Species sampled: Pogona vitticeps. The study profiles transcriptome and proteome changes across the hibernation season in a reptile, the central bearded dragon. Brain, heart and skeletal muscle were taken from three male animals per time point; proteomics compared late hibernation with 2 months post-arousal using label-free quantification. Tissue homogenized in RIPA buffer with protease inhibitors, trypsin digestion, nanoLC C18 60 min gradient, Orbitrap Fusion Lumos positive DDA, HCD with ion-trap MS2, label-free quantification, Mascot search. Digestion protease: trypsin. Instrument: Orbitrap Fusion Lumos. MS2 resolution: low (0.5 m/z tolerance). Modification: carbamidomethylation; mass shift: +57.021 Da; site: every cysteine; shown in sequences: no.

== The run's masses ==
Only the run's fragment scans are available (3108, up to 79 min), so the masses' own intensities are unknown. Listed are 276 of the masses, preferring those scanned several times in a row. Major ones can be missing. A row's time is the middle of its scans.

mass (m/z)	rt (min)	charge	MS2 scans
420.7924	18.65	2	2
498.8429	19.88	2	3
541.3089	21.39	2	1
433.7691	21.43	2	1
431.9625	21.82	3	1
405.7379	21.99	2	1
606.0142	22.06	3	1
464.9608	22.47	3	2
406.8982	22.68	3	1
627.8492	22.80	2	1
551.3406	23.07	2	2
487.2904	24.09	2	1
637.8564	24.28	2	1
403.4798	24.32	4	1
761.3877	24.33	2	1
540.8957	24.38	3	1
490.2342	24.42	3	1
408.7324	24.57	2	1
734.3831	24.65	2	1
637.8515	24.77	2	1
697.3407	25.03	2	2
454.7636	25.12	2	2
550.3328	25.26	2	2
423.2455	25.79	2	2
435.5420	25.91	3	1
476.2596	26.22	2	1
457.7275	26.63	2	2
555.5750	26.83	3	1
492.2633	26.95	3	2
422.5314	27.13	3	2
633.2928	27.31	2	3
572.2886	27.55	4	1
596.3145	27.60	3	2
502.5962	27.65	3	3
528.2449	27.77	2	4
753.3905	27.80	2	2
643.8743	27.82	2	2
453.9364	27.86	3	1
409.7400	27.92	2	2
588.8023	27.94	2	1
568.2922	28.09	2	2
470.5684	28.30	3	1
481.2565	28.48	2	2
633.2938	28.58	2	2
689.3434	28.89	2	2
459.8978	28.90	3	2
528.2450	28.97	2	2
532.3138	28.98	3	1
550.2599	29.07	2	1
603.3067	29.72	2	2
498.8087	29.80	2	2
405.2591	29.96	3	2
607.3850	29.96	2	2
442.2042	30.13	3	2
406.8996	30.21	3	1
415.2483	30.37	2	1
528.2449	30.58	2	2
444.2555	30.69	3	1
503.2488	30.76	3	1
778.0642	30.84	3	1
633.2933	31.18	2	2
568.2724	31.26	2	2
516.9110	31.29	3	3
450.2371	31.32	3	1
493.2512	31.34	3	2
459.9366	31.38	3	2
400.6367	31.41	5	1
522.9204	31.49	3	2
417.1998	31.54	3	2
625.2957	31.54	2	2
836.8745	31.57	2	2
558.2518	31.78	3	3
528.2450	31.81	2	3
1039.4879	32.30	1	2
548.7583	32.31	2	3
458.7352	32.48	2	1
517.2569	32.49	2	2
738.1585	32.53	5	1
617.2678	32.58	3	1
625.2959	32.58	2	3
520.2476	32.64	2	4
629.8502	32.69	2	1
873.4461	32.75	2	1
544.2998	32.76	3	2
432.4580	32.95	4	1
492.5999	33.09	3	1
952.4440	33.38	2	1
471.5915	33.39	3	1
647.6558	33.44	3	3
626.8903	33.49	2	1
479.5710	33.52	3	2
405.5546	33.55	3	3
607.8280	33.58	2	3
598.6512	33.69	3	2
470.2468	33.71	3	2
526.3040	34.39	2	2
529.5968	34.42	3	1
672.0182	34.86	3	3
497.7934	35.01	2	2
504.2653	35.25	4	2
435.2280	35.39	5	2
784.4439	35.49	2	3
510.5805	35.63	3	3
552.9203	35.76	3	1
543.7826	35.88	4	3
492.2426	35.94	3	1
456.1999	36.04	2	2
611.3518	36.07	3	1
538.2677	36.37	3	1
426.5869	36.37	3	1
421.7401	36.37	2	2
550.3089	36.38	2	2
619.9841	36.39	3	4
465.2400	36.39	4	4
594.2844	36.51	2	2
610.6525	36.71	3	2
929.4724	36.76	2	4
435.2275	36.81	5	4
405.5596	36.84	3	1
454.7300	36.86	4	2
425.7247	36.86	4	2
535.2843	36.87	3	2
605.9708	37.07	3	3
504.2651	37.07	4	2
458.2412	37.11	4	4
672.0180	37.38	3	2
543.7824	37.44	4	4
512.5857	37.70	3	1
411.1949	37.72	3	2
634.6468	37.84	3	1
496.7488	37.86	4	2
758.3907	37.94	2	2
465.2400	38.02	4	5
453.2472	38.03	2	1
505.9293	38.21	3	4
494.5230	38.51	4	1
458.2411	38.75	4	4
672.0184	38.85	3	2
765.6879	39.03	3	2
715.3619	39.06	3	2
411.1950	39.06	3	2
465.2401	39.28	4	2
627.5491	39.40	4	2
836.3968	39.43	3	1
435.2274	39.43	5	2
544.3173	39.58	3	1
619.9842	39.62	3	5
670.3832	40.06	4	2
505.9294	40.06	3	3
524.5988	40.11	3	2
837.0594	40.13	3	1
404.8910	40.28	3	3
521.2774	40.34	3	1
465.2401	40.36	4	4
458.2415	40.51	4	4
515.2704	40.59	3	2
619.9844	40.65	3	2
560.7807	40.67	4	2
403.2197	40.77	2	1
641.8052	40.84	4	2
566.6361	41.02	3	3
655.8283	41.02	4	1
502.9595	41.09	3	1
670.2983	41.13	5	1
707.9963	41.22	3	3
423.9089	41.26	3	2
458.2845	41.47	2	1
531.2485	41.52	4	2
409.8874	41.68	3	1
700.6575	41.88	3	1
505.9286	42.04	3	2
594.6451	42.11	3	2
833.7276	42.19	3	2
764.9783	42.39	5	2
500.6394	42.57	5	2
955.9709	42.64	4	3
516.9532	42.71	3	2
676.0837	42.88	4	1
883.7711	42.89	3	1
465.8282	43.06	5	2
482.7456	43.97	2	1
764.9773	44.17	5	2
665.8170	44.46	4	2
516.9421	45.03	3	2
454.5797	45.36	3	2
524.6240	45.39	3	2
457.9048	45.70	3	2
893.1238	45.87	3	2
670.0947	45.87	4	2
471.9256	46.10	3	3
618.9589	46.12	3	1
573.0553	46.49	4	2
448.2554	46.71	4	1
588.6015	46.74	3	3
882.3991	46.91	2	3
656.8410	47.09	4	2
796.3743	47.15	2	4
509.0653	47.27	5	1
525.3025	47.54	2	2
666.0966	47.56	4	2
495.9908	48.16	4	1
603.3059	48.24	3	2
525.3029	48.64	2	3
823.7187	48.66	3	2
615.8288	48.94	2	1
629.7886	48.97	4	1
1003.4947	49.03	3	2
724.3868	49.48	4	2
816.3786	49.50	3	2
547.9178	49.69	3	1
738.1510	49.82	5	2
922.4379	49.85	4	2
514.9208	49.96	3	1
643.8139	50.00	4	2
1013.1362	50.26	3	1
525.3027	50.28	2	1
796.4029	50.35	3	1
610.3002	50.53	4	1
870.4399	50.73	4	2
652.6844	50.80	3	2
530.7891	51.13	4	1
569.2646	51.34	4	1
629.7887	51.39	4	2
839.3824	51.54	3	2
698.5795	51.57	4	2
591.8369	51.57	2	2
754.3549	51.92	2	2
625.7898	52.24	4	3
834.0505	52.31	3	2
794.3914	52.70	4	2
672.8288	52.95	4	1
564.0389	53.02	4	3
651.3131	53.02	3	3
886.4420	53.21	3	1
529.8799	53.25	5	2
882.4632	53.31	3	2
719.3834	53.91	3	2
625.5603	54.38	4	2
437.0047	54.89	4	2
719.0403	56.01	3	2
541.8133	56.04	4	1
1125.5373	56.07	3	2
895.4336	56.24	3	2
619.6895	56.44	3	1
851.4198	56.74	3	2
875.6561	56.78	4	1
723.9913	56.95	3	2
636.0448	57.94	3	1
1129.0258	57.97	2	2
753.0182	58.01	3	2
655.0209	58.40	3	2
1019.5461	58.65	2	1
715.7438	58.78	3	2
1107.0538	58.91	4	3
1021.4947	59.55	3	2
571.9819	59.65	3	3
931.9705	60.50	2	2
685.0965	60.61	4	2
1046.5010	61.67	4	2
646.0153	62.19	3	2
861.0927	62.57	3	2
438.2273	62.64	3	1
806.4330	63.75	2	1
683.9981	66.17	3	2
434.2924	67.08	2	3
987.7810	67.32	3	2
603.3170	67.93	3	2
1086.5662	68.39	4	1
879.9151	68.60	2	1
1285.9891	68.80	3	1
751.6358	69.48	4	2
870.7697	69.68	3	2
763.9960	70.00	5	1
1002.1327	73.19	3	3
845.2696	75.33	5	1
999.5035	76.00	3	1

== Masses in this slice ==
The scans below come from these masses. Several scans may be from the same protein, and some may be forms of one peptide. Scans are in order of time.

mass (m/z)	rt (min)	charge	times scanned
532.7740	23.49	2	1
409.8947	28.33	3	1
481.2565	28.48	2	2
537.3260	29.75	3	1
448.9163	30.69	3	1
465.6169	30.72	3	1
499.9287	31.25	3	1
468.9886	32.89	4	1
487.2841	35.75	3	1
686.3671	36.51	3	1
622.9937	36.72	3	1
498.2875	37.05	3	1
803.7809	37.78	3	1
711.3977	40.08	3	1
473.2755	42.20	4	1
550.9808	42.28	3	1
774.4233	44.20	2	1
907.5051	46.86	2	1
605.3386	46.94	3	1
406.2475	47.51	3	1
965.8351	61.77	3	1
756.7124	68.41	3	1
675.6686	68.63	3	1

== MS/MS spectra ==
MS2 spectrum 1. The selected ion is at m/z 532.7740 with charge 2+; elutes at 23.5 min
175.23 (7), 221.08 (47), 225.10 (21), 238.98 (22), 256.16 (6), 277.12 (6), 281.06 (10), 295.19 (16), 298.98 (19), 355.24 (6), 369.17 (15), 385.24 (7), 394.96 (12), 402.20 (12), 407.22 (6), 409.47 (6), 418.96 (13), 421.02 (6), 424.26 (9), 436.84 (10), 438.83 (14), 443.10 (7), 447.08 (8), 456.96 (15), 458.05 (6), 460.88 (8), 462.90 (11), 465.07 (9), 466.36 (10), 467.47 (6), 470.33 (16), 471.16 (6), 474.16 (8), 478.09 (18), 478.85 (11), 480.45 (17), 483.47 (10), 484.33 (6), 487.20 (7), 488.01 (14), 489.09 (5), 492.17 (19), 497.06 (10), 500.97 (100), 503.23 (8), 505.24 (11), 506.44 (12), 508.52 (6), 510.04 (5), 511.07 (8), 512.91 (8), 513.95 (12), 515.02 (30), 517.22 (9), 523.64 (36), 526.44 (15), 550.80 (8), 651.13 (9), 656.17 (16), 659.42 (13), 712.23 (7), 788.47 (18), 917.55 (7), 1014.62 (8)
Ranked matches:
- M(+15.99)EEEKVKR | probable
Protein: Titin (TTN, A0ABM5EUM0)
Peaks accounted for:
175.23,y1
402.20,y3
659.42,y5
788.47,y6
394.96,y6++
917.55,y7
277.12,b2
385.24,y3-NH3
517.22,b4-H2O
523.64,precursor-H2O++

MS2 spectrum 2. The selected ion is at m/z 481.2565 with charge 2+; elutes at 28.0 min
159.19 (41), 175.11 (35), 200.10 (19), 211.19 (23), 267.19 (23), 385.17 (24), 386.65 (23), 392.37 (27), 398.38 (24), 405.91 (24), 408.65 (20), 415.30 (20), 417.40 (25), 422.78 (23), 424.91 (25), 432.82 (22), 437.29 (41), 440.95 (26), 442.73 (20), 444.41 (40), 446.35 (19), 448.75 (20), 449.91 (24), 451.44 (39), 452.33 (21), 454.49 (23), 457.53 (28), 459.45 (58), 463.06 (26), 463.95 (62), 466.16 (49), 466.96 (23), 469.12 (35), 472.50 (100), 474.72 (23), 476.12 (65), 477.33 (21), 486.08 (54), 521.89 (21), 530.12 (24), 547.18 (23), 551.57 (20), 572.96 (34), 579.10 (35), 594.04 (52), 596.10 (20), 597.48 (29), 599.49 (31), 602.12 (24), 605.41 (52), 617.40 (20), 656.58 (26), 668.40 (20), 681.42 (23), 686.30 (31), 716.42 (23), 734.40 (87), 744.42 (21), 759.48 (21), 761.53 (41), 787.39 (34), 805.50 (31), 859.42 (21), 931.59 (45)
Ranked matches:
- AREEISTR | secure
Protein: Titin (TTN, A0ABM5EUM0)
Peaks accounted for:
175.11,y1
476.12,y4
605.41,y5
734.40,y6
486.08,b4
599.49,b5
686.30,b6
787.39,b7
211.19,b2-NH3
668.40,b6-H2O
200.10,a2
472.50,precursor-H2O++

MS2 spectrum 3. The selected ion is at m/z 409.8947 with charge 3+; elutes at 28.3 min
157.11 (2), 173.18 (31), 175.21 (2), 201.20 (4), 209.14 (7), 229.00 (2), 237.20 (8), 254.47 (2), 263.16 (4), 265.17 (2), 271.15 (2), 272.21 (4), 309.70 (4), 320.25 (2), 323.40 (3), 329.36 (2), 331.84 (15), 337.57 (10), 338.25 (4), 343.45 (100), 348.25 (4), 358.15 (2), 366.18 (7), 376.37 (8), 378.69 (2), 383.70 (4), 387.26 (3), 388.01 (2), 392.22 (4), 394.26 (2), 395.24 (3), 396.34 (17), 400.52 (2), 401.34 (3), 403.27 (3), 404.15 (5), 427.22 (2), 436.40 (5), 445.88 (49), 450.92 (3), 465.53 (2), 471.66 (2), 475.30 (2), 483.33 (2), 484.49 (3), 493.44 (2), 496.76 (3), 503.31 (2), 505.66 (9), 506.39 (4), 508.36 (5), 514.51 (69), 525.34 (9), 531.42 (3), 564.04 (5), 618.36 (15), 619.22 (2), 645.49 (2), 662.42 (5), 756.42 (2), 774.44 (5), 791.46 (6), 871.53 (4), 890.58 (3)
Ranked matches:
- TVHVEHPRPR | secure
Protein: Titin (TTN, A0ABM5EUM0)
Peaks accounted for:
175.21,y1
272.21,y2
525.34,y4
662.42,y5
331.84,y5++
791.46,y6
396.34,y6++
890.58,y7
445.88,y7++
514.51,y8++
564.04,y9++
201.20,b2
338.25,b3
508.36,y4-NH3
173.18,a2
337.57,y8-H2O+++ or y8-NH3+++
343.45,y8+++ or b6-H2O++
505.66,y8-H2O++ or y8-NH3++

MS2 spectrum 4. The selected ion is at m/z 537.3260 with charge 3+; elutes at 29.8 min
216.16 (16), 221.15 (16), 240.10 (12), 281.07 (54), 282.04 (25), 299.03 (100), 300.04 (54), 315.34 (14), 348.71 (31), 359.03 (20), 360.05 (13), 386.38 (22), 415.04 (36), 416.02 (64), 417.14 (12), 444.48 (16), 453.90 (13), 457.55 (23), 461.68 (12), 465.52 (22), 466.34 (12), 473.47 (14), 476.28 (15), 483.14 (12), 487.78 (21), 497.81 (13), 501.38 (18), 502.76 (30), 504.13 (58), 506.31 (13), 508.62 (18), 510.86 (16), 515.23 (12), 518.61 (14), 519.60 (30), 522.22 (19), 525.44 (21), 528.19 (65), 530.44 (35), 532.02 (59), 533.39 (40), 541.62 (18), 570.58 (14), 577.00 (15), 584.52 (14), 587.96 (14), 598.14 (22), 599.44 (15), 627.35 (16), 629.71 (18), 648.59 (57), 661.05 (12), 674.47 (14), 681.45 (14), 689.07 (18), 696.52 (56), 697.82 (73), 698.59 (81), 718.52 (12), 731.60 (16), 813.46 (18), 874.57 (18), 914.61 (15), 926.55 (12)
Ranked matches:
- SKVTIKEKPAAAPAAK | secure
Protein: Titin (TTN, A0ABM5EUM0)
Peaks accounted for:
386.38,y4
457.55,y5
528.19,y6
599.44,y7
696.52,y8
348.71,y8++
541.62,y11++
598.14,y12++
648.59,y13++
697.82,y14++
216.16,b2
315.34,b3
914.61,b8
506.31,b9++

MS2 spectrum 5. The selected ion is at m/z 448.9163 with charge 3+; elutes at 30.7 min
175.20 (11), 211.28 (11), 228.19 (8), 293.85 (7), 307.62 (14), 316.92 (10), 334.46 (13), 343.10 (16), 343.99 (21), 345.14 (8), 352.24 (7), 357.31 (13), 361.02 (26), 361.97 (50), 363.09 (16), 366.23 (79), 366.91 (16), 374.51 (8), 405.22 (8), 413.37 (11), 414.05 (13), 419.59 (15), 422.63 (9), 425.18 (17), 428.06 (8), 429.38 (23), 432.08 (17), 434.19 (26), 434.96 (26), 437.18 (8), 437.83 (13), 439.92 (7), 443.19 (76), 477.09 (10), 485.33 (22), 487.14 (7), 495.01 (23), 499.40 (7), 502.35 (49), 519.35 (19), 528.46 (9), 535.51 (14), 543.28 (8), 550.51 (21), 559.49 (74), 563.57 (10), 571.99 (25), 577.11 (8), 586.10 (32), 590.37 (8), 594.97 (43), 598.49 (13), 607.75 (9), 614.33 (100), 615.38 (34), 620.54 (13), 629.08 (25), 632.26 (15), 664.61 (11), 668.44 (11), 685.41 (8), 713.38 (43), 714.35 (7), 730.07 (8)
Ranked matches:
- AREQEVISRTR | secure
Protein: Titin (TTN, A0ABM5EUM0)
Peaks accounted for:
175.20,y1
519.35,y4
316.92,y5++
366.23,y6++
495.01,y8++
559.49,y9++
228.19,b2
485.33,b4
614.33,b5
713.38,b6
414.05,b7++
535.51,b9++
586.10,b10++
502.35,y4-NH3
307.62,b5++ or y5-H2O++
443.19,precursor-H2O+++
615.38,b5 isotope
714.35,b6 isotope

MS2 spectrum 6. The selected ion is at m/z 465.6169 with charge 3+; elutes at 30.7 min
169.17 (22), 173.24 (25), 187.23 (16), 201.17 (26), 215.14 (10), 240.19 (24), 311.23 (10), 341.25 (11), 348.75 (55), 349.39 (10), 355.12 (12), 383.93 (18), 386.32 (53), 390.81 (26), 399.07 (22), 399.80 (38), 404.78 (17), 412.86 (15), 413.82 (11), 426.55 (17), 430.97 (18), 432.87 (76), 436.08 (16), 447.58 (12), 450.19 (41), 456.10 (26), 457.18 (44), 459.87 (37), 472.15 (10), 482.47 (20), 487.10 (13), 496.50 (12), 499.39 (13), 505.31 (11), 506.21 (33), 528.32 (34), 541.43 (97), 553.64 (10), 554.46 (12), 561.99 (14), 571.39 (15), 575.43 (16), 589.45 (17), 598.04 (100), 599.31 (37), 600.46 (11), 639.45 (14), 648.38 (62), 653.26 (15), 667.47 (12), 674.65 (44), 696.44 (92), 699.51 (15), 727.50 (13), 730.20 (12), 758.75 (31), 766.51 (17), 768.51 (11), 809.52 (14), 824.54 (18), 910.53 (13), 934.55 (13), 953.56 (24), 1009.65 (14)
Relative to scan 4, the neutral mass is about 215.13 Da lighter. Shared peaks include scan 4's y5, y6, y7, y8, y8++, y11++, y12++ and y13++. Shifted by that mass: scan 4's b8 to 699.51 (b6 here).
Ranked matches:
- VTIKEKPAAAPAAK | secure
Protein: Titin (TTN, A0ABM5EUM0)
Peaks accounted for:
386.32,y4
457.18,y5
528.32,y6
599.31,y7
696.44,y8
348.75,y8++
824.54,y9
412.86,y9++
953.56,y10
541.43,y11++
598.04,y12++
648.38,y13++
432.87,y13+++
201.17,b2
571.39,b5
699.51,b6
1009.65,b10
505.31,b10++
496.50,b10-H2O++
399.07,b7++ or y12+++
459.87,precursor-H2O+++
600.46,y7 isotope

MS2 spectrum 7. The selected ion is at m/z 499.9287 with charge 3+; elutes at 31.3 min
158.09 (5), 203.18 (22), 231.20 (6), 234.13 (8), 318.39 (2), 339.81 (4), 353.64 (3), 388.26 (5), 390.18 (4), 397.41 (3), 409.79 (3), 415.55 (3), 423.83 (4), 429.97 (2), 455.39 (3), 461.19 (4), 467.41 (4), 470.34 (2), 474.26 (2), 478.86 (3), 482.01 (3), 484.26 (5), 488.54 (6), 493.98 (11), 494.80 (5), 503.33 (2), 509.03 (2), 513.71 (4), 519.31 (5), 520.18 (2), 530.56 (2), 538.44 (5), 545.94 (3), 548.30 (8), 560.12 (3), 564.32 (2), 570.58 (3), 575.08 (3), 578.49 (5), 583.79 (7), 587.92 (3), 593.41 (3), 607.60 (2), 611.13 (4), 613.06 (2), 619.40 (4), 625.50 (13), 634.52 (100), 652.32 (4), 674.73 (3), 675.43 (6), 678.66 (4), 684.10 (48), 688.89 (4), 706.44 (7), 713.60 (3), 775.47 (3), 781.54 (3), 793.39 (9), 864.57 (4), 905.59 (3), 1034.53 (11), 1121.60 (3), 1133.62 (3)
Ranked matches:
- MVTEQKRYVESK | secure
Protein: Titin (TTN, A0ABM5EUM0)
Peaks accounted for:
234.13,y2
625.50,y5
781.54,y6
455.39,y7++
634.52,y10++
684.10,y11++
231.20,b2
461.19,b4
203.18,a2
493.98,precursor-H2O+++

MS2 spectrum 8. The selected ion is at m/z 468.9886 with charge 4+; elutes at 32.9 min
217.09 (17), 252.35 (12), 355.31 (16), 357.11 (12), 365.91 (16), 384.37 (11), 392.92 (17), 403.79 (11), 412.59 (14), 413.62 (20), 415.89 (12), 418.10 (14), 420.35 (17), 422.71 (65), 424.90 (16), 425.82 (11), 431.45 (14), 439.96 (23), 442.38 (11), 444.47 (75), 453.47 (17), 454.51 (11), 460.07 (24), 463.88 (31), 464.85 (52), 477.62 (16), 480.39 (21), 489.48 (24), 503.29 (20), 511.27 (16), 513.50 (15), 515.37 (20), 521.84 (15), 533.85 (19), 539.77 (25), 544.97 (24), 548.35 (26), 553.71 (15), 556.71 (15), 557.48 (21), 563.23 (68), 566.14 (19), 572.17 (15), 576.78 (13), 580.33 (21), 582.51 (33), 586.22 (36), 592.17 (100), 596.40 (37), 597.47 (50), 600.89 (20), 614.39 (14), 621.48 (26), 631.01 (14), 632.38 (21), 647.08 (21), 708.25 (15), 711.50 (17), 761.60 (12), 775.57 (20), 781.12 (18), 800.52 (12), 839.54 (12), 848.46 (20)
Ranked matches:
- VSHEKVSEESEELRSK | secure
Protein: Titin (TTN, A0ABM5EUM0)
Peaks accounted for:
503.29,y4
632.38,y5
761.60,y6
848.46,y7
489.48,y8++
553.71,y9++
597.47,y10++
647.08,y11++
775.57,y13++
592.17,y15+++
384.37,b7++
513.50,b9++
556.71,b10++
621.48,b11++
614.39,y5-H2O
563.23,y14+++ or b5-H2O
464.85,precursor-H2O++++

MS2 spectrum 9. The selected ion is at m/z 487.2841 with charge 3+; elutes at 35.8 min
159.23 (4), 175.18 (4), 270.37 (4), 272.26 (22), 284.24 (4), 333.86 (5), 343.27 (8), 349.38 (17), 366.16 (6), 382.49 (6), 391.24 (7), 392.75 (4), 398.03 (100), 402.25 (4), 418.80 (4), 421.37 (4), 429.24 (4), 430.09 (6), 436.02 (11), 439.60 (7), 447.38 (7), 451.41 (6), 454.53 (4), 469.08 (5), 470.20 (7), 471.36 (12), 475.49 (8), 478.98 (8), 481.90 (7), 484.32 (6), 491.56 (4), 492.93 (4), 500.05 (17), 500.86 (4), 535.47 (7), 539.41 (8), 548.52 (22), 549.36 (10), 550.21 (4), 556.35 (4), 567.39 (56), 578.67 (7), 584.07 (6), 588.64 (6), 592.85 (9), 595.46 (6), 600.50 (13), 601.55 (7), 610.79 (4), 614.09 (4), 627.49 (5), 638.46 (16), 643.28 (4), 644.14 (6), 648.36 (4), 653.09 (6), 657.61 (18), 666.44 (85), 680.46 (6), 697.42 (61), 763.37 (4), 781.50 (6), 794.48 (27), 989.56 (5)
Ranked matches:
- IRAPEVPPEKPAR | secure
Protein: Titin (TTN, A0ABM5EUM0)
Peaks accounted for:
175.18,y1
343.27,y3
471.36,y4
600.50,y5
697.42,y6
349.38,y6++
794.48,y7
398.03,y7++
447.38,y8++
270.37,b2
567.39,b5
284.24,b5++
666.44,b6
333.86,b6++
989.56,b9
680.46,y6-NH3
638.46,a6

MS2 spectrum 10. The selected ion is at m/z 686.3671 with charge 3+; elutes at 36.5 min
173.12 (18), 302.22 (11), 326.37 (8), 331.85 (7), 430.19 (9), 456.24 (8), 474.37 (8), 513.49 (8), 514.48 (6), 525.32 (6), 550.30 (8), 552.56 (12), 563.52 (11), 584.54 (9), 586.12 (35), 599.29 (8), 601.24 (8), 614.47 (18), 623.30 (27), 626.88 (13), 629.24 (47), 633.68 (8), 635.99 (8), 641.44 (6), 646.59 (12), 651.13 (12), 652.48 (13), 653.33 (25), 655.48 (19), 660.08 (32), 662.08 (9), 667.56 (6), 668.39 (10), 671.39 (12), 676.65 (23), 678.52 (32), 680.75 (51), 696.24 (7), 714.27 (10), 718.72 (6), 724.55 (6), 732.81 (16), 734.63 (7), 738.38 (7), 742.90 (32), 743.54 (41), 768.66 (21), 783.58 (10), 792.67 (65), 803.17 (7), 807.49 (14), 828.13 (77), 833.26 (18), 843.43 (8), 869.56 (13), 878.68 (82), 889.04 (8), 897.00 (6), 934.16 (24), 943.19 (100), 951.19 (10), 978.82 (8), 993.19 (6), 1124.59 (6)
Compared with scan 3, this peptide measures about 829.42 Da heavier. Shared peaks include that scan's y4 and y5++. Shifted by that mass, divided by the ion's charge: scan 3's y9++ to 978.82 (y17++ here).
Ranked matches:
- TAETAVEKTVHVEHPRPR | secure
Protein: Titin (TTN, A0ABM5EUM0)
Peaks accounted for:
525.32,y4
331.85,y5++
614.47,y10++
678.52,y11++
742.90,y12++
792.67,y13++
828.13,y14++
552.56,y14+++
878.68,y15++
586.12,y15+++
943.19,y16++
629.24,y16+++
978.82,y17++
173.12,b2
302.22,b3
474.37,b5
584.54,b11++
783.58,y13-H2O++
869.56,y15-H2O++
456.24,b5-H2O
680.75,precursor-H2O+++

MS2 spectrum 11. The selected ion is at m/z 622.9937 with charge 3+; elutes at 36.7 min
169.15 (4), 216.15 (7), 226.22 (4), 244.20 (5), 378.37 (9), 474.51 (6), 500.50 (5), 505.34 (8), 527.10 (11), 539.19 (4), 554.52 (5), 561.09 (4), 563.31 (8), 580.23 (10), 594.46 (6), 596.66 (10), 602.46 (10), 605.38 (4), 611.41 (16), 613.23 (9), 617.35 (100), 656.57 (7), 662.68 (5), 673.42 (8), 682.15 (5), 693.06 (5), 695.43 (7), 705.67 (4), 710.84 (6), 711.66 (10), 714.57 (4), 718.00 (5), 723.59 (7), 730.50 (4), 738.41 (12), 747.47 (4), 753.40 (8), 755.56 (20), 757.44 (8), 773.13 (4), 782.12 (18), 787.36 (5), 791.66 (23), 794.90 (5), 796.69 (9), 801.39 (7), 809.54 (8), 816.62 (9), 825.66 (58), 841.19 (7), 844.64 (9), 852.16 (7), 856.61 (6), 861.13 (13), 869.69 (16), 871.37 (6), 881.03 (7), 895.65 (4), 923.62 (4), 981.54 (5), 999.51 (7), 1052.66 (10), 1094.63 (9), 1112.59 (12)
Ranked matches:
- EGVATRQEQIHITQEK | secure
Protein: Titin (TTN, A0ABM5EUM0)
Peaks accounted for:
505.34,y4
755.56,y6
378.37,y6++
563.31,y9++
705.67,y11++
791.66,y13++
841.19,y14++
869.69,y15++
580.23,y15+++
871.37,b8
999.51,b9
500.50,b9++
1112.59,b10
682.15,b12++
796.69,b14++
861.13,b15++
738.41,y6-NH3
169.15,b2-H2O
1094.63,b10-H2O
617.35,precursor-H2O+++

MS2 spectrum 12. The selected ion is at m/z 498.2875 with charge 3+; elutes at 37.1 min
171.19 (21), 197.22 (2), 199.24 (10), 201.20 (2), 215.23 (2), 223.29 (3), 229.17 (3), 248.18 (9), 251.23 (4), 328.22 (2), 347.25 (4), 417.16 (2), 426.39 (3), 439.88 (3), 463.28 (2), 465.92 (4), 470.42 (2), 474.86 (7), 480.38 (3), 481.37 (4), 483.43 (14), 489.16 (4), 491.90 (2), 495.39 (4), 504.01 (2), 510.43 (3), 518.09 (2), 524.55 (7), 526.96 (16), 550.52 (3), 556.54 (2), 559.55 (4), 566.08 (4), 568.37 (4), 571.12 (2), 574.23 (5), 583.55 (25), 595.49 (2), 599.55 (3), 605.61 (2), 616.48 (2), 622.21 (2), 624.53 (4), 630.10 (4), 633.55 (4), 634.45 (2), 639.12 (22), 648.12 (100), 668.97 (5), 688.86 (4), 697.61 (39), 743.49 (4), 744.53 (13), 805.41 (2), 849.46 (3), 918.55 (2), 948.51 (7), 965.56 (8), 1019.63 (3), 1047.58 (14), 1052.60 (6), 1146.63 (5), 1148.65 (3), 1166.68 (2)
Ranked matches:
- VVELSPERHVVTK | secure
Protein: Titin (TTN, A0ABM5EUM0)
Peaks accounted for:
248.18,y2
347.25,y3
965.56,y8
483.43,y8++
1052.60,y9
526.96,y9++
583.55,y10++
648.12,y11++
697.61,y12++
199.24,b2
328.22,b3
1047.58,b9
1146.63,b10
948.51,y8-NH3
1148.65,y10-NH3
639.12,y11-H2O++
171.19,a2

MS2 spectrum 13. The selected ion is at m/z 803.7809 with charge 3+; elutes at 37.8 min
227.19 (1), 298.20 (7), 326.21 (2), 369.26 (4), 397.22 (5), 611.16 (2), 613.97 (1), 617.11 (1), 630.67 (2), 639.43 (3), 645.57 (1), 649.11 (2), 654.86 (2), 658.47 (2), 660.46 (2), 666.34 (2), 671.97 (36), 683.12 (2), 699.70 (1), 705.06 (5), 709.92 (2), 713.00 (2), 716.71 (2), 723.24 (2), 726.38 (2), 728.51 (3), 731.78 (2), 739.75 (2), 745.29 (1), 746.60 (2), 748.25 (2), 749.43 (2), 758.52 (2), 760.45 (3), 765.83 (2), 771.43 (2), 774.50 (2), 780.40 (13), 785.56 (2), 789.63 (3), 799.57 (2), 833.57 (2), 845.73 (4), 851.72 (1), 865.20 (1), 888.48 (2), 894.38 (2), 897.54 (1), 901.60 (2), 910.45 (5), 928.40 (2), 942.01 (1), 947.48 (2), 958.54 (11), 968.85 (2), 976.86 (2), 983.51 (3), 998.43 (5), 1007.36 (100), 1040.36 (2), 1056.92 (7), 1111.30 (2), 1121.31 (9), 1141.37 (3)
Ranked matches:
- APEVPPEKPARKVVHEEVIER | probable
Protein: Titin (TTN, A0ABM5EUM0)
Peaks accounted for:
774.50,y6
845.73,y14++
958.54,y16++
1007.36,y17++
671.97,y17+++
1056.92,y18++
705.06,y18+++
1121.31,y19++
780.40,y20+++
298.20,b3
397.22,b4
369.26,a4

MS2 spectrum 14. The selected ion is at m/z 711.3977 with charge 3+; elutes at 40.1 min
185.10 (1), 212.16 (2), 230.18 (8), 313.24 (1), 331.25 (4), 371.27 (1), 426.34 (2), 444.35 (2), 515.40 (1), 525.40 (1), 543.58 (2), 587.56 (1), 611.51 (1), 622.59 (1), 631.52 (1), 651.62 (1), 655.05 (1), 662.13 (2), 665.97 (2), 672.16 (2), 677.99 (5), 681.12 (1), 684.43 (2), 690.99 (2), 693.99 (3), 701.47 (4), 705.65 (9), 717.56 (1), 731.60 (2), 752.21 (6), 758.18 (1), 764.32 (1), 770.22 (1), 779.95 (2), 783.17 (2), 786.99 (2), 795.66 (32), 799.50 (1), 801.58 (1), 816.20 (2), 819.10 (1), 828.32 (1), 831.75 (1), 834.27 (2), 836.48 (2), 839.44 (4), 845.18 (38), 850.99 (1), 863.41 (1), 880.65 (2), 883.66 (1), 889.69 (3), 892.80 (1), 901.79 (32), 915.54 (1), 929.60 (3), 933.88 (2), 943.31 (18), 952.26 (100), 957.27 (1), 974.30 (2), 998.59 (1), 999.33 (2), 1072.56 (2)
Ranked matches:
- TKTIVSTAQITQTTQRQAR | probable
Protein: Titin (TTN, A0ABM5EUM0)
Peaks accounted for:
665.97,y11++
701.47,y12++
752.21,y13++
795.66,y14++
845.18,y15++
901.79,y16++
952.26,y17++
677.99,y18+++
230.18,b2
331.25,b3
444.35,b4
943.31,y17-H2O++
705.65,precursor-H2O+++

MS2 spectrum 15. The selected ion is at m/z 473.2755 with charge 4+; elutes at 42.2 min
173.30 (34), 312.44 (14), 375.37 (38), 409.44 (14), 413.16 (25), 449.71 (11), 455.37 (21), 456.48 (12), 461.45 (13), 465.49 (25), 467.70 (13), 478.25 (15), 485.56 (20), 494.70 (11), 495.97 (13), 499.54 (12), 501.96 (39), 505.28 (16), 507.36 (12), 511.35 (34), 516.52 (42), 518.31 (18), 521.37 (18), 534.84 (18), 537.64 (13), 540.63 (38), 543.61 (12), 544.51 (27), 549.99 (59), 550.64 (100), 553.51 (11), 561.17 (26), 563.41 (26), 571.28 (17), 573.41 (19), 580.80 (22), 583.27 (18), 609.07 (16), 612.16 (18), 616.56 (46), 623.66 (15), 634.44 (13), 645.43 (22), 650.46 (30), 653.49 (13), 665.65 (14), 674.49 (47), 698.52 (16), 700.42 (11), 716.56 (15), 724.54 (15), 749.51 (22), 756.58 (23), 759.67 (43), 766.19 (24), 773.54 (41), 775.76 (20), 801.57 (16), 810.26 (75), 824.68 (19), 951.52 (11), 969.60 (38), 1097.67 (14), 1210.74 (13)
Ranked matches:
- TAVTAVHIQPVQEQIKK | secure
Protein: Titin (TTN, A0ABM5EUM0)
Peaks accounted for:
516.52,y4
645.43,y5
773.54,y6
969.60,y8
485.56,y8++
1097.67,y9
1210.74,y10
674.49,y11++
759.67,y13++
810.26,y14++
173.30,b2
461.45,b9++
623.66,b12++
665.65,y11-H2O++
540.63,y14+++ or y9-H2O++

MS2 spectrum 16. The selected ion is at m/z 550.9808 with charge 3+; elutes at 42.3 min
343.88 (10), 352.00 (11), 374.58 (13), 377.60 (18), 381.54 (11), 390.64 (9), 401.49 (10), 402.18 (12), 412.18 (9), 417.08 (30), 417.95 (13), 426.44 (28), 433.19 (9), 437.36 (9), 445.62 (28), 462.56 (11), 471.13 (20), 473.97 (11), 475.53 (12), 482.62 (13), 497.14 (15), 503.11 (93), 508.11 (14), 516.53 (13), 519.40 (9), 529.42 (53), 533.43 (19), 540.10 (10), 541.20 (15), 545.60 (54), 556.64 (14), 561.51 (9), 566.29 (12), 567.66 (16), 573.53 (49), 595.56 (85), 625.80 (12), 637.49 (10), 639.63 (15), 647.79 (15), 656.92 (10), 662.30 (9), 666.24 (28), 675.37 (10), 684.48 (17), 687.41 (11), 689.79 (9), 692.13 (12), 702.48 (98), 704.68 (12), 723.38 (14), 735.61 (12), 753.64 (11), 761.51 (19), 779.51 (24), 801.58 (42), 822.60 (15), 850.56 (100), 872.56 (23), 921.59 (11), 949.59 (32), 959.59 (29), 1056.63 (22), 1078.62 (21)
Ranked matches:
- VREPLPSAVEQAAKR | secure
Protein: Titin (TTN, A0ABM5EUM0)
Peaks accounted for:
573.53,y5
702.48,y6
801.58,y7
401.49,y7++
872.56,y8
959.59,y9
1056.63,y10
779.51,b7
850.56,b8
949.59,b9
475.53,b9++
1078.62,b10
540.10,b10++
639.63,b12++
684.48,y6-H2O
761.51,b7-H2O
390.64,b7++ or y11+++
595.56,b5 or b11-NH3++

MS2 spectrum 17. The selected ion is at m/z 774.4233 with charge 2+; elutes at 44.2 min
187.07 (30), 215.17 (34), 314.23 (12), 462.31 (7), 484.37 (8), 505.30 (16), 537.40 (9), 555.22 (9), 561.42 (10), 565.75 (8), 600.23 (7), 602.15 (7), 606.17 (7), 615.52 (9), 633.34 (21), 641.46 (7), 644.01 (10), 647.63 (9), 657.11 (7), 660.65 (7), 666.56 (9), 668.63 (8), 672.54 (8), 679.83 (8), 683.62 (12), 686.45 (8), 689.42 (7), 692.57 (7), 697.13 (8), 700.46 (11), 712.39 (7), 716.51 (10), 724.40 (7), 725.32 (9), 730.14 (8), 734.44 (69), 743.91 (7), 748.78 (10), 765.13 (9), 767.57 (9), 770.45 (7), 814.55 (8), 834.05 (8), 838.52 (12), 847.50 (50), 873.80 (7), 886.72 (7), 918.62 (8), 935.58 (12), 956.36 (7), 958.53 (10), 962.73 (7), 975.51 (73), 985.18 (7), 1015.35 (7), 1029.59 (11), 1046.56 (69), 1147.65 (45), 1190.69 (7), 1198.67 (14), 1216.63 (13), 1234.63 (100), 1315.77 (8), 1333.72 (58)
Ranked matches:
- TIVSTAQITQTTQR | secure
Protein: Titin (TTN, A0ABM5EUM0)
Peaks accounted for:
505.30,y4
633.34,y5
734.44,y6
847.50,y7
975.51,y8
1046.56,y9
1147.65,y10
1234.63,y11
1333.72,y12
215.17,b2
314.23,b3
814.55,b8
958.53,y8-NH3
1029.59,y9-NH3
1216.63,y11-H2O
1315.77,y12-H2O
484.37,b5-H2O
555.22,b6-H2O
187.07,a2

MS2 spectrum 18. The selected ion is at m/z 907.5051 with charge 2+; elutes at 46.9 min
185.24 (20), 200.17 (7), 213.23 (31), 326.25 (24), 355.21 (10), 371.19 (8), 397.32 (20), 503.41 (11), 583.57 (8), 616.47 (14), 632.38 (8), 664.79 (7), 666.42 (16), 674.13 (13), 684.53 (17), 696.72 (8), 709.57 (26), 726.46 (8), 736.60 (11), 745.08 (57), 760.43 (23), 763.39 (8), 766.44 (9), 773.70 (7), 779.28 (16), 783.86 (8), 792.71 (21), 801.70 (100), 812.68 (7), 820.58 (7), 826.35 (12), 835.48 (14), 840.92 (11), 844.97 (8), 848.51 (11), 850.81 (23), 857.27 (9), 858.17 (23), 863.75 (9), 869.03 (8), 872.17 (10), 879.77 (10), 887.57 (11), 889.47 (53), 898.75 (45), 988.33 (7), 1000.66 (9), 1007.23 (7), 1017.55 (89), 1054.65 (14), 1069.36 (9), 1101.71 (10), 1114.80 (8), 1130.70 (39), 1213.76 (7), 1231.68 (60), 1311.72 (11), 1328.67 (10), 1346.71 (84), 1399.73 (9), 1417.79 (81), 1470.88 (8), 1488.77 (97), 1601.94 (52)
Ranked matches:
- VIIAADTIKEQEQISR | secure
Protein: Titin (TTN, A0ABM5EUM0)
Peaks accounted for:
503.41,y4
632.38,y5
760.43,y6
889.47,y7
1017.55,y8
1130.70,y9
1231.68,y10
616.47,y10++
1346.71,y11
674.13,y11++
1417.79,y12
709.57,y12++
1488.77,y13
745.08,y13++
1601.94,y14
801.70,y14++
858.17,y15++
213.23,b2
326.25,b3
397.32,b4
684.53,b7
1054.65,b10
1311.72,b12
820.58,b15++
1213.76,y10-H2O
1328.67,y11-H2O
664.79,y11-H2O++
1399.73,y12-H2O
1470.88,y13-H2O
666.42,b7-H2O
185.24,a2
898.75,precursor-H2O++

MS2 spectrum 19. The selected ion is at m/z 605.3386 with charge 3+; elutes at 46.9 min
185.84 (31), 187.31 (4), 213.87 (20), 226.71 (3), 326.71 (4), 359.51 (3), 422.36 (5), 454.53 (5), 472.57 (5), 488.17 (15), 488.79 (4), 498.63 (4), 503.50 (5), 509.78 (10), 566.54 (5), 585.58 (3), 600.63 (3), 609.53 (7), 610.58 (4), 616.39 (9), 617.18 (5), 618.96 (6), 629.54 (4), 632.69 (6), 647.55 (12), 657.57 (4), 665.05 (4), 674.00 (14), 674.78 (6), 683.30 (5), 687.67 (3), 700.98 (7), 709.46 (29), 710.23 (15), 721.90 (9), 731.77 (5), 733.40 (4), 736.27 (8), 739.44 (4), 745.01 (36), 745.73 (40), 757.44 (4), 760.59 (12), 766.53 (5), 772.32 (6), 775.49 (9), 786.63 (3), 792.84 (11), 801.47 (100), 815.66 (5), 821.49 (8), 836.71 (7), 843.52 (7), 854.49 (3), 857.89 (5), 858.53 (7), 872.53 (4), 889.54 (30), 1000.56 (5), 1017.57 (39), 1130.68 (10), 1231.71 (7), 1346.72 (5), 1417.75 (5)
The same neutral mass as scan 18, at another charge and at about the same time. The peaks in common include scan 18's y10, y10++, y11, y11++, y12, y12++, y13++ and y14++.
Ranked matches:
- VIIAADTIKEQEQISR | secure
Protein: Titin (TTN, A0ABM5EUM0)
Peaks accounted for:
503.50,y4
760.59,y6
889.54,y7
1017.57,y8
1130.68,y9
1231.71,y10
616.39,y10++
1346.72,y11
674.00,y11++
1417.75,y12
709.46,y12++
745.01,y13++
801.47,y14++
872.53,y7-NH3
1000.56,y8-NH3
647.55,b12-H2O++
792.84,y14-H2O++ or y14-NH3++

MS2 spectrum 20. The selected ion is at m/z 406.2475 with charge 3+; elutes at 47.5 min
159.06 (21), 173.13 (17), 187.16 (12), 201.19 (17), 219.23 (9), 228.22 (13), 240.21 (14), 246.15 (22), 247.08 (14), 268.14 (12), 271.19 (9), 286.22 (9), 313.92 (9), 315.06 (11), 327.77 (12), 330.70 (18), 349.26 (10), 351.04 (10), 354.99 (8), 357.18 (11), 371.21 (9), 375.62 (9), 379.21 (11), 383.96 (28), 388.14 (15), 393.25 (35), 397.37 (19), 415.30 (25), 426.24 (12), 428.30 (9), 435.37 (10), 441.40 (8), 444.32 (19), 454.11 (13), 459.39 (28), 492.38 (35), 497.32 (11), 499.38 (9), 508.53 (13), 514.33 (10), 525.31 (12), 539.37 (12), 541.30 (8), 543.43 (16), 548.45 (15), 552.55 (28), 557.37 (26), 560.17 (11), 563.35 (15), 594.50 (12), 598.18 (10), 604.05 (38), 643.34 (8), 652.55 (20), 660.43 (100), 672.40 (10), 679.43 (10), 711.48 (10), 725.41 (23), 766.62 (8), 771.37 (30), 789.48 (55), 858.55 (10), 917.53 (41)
Ranked matches:
- LSVKEPAVFVK | secure
Protein: Titin (TTN, A0ABM5EUM0)
Peaks accounted for:
246.15,y2
393.25,y3
492.38,y4
563.35,y5
660.43,y6
330.70,y6++
789.48,y7
917.53,y8
459.39,y8++
552.55,y10++
201.19,b2
428.30,b4
557.37,b5
327.77,b6++
725.41,b7
228.22,y2-H2O
643.34,y6-NH3
539.37,b5-H2O
173.13,a2

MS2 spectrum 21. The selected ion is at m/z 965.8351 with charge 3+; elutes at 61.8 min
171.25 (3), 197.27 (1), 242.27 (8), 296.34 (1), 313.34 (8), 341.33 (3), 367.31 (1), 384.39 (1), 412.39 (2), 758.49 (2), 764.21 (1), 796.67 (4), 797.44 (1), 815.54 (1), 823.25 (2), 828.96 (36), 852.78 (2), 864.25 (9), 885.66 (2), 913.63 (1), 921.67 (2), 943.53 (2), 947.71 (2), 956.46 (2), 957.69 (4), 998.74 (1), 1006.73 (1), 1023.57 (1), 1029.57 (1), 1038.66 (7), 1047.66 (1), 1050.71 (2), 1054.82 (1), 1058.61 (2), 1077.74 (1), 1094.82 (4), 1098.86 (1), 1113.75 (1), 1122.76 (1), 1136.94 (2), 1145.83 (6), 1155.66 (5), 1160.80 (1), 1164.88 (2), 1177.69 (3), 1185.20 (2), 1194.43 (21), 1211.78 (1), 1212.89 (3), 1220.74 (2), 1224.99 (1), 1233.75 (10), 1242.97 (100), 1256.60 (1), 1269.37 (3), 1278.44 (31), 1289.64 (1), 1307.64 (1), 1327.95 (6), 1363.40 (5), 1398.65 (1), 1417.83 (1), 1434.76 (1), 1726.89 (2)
Ranked matches:
- VAAVAPPTLYADYEKEYEREQALIR | secure
Protein: Titin (TTN, A0ABM5EUM0)
Peaks accounted for:
1177.69,y9
1726.89,y13
864.25,y13++
921.67,y14++
1038.66,y16++
1145.83,y18++
1194.43,y19++
796.67,y19+++
1242.97,y20++
828.96,y20+++
1278.44,y21++
1327.95,y22++
1363.40,y23++
171.25,b2
242.27,b3
341.33,b4
412.39,b5
1212.89,b21++
1185.20,y19-H2O++
1233.75,y20-H2O++
1269.37,y21-H2O++
313.34,a4

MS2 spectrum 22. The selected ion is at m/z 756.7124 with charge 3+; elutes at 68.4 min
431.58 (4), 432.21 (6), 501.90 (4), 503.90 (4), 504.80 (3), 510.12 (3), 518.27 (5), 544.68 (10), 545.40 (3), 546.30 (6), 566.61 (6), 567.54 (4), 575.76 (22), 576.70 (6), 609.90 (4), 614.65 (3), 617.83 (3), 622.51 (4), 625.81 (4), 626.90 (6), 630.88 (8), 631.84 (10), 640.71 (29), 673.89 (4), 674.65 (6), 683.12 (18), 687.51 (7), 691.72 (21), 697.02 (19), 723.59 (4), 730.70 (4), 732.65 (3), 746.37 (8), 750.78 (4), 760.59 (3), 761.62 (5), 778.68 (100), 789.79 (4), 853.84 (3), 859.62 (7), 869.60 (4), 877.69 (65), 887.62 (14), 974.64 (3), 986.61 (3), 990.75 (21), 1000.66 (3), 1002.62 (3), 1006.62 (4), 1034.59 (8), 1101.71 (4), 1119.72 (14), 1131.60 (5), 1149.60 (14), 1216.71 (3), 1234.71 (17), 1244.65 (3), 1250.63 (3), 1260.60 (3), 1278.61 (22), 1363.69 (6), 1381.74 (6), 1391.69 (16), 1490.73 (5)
Ranked matches:
- SRKEEQEFDELVSFIQQR | secure
Protein: Titin (TTN, A0ABM5EUM0)
Peaks accounted for:
544.68,y4
778.68,y6
877.69,y7
990.75,y8
1119.72,y9
1234.71,y10
1381.74,y11
887.62,b7
1034.59,b8
1149.60,b9
1278.61,b10
1391.69,b11
1490.73,b12
789.79,b13++
760.59,y6-H2O
761.62,y6-NH3
869.60,b7-H2O
1131.60,b9-H2O
575.76,b9++ or b14+++
691.72,y11++ or y5

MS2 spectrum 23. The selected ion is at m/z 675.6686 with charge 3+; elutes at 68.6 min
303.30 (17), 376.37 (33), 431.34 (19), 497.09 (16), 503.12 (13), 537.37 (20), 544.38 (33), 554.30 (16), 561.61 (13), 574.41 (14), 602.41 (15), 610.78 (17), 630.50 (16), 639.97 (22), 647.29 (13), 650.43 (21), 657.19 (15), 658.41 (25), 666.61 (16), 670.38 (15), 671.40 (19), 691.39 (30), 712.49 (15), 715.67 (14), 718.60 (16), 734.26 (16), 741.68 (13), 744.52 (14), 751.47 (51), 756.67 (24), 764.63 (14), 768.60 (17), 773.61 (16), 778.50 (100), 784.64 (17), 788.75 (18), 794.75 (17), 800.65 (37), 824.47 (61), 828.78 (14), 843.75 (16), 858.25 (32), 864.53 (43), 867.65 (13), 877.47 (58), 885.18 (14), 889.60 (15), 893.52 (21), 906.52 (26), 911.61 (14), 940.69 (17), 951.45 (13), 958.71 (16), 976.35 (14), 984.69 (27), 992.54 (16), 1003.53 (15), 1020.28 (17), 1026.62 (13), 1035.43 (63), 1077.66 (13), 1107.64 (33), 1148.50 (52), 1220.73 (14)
Compared with scan 22, this peptide measures about 243.13 Da lighter. The peaks in common include scan 22's y4, y6 and y7. Moved by the same mass: scan 22's b9 to 906.52 (b7 here), b10 to 1035.43 (b8 here), b11 to 1148.50 (b9 here).
Ranked matches:
- KEEQEFDELVSFIQQR | secure
Protein: Titin (TTN, A0ABM5EUM0)
Peaks accounted for:
303.30,y2
431.34,y3
544.38,y4
691.39,y5
778.50,y6
877.47,y7
906.52,b7
1035.43,b8
1148.50,b9
741.68,b12++

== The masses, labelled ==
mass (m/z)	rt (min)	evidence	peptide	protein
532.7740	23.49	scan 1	M(+15.99)EEEKVKR	TTN
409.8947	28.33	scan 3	TVHVEHPRPR	TTN
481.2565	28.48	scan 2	AREEISTR	TTN
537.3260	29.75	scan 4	SKVTIKEKPAAAPAAK	TTN
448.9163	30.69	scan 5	AREQEVISRTR	TTN
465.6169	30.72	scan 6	VTIKEKPAAAPAAK	TTN
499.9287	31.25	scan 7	MVTEQKRYVESK	TTN
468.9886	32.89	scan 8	VSHEKVSEESEELRSK	TTN
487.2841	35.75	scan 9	IRAPEVPPEKPAR	TTN
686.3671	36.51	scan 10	TAETAVEKTVHVEHPRPR	TTN
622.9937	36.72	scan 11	EGVATRQEQIHITQEK	TTN
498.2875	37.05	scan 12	VVELSPERHVVTK	TTN
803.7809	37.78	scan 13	APEVPPEKPARKVVHEEVIER	TTN
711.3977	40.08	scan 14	TKTIVSTAQITQTTQRQAR	TTN
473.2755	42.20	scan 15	TAVTAVHIQPVQEQIKK	TTN
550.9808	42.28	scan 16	VREPLPSAVEQAAKR	TTN
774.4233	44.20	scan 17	TIVSTAQITQTTQR	TTN
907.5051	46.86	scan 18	VIIAADTIKEQEQISR	TTN
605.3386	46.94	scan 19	VIIAADTIKEQEQISR	TTN
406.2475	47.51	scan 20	LSVKEPAVFVK	TTN
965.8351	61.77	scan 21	VAAVAPPTLYADYEKEYEREQALIR	TTN
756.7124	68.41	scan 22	SRKEEQEFDELVSFIQQR	TTN
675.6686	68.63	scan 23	KEEQEFDELVSFIQQR	TTN

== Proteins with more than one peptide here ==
- Scans 1, 2, 3, 4, 5, 6, 7, 8, 9, 10, 11, 12, 13, 14, 15, 16, 17, 18, 19, 20, 21, 22 and 23: 22 peptides of Titin (TTN, A0ABM5EUM0). These scans cover residues 205-223, 448-479, 492-518, 531-554, 714-726, 758-775, 1014-1025, 1166-1190, 1931-1946, 7173-7183, 9624-9639, 9824-9841 and 10317-10347 of its 35318 residues.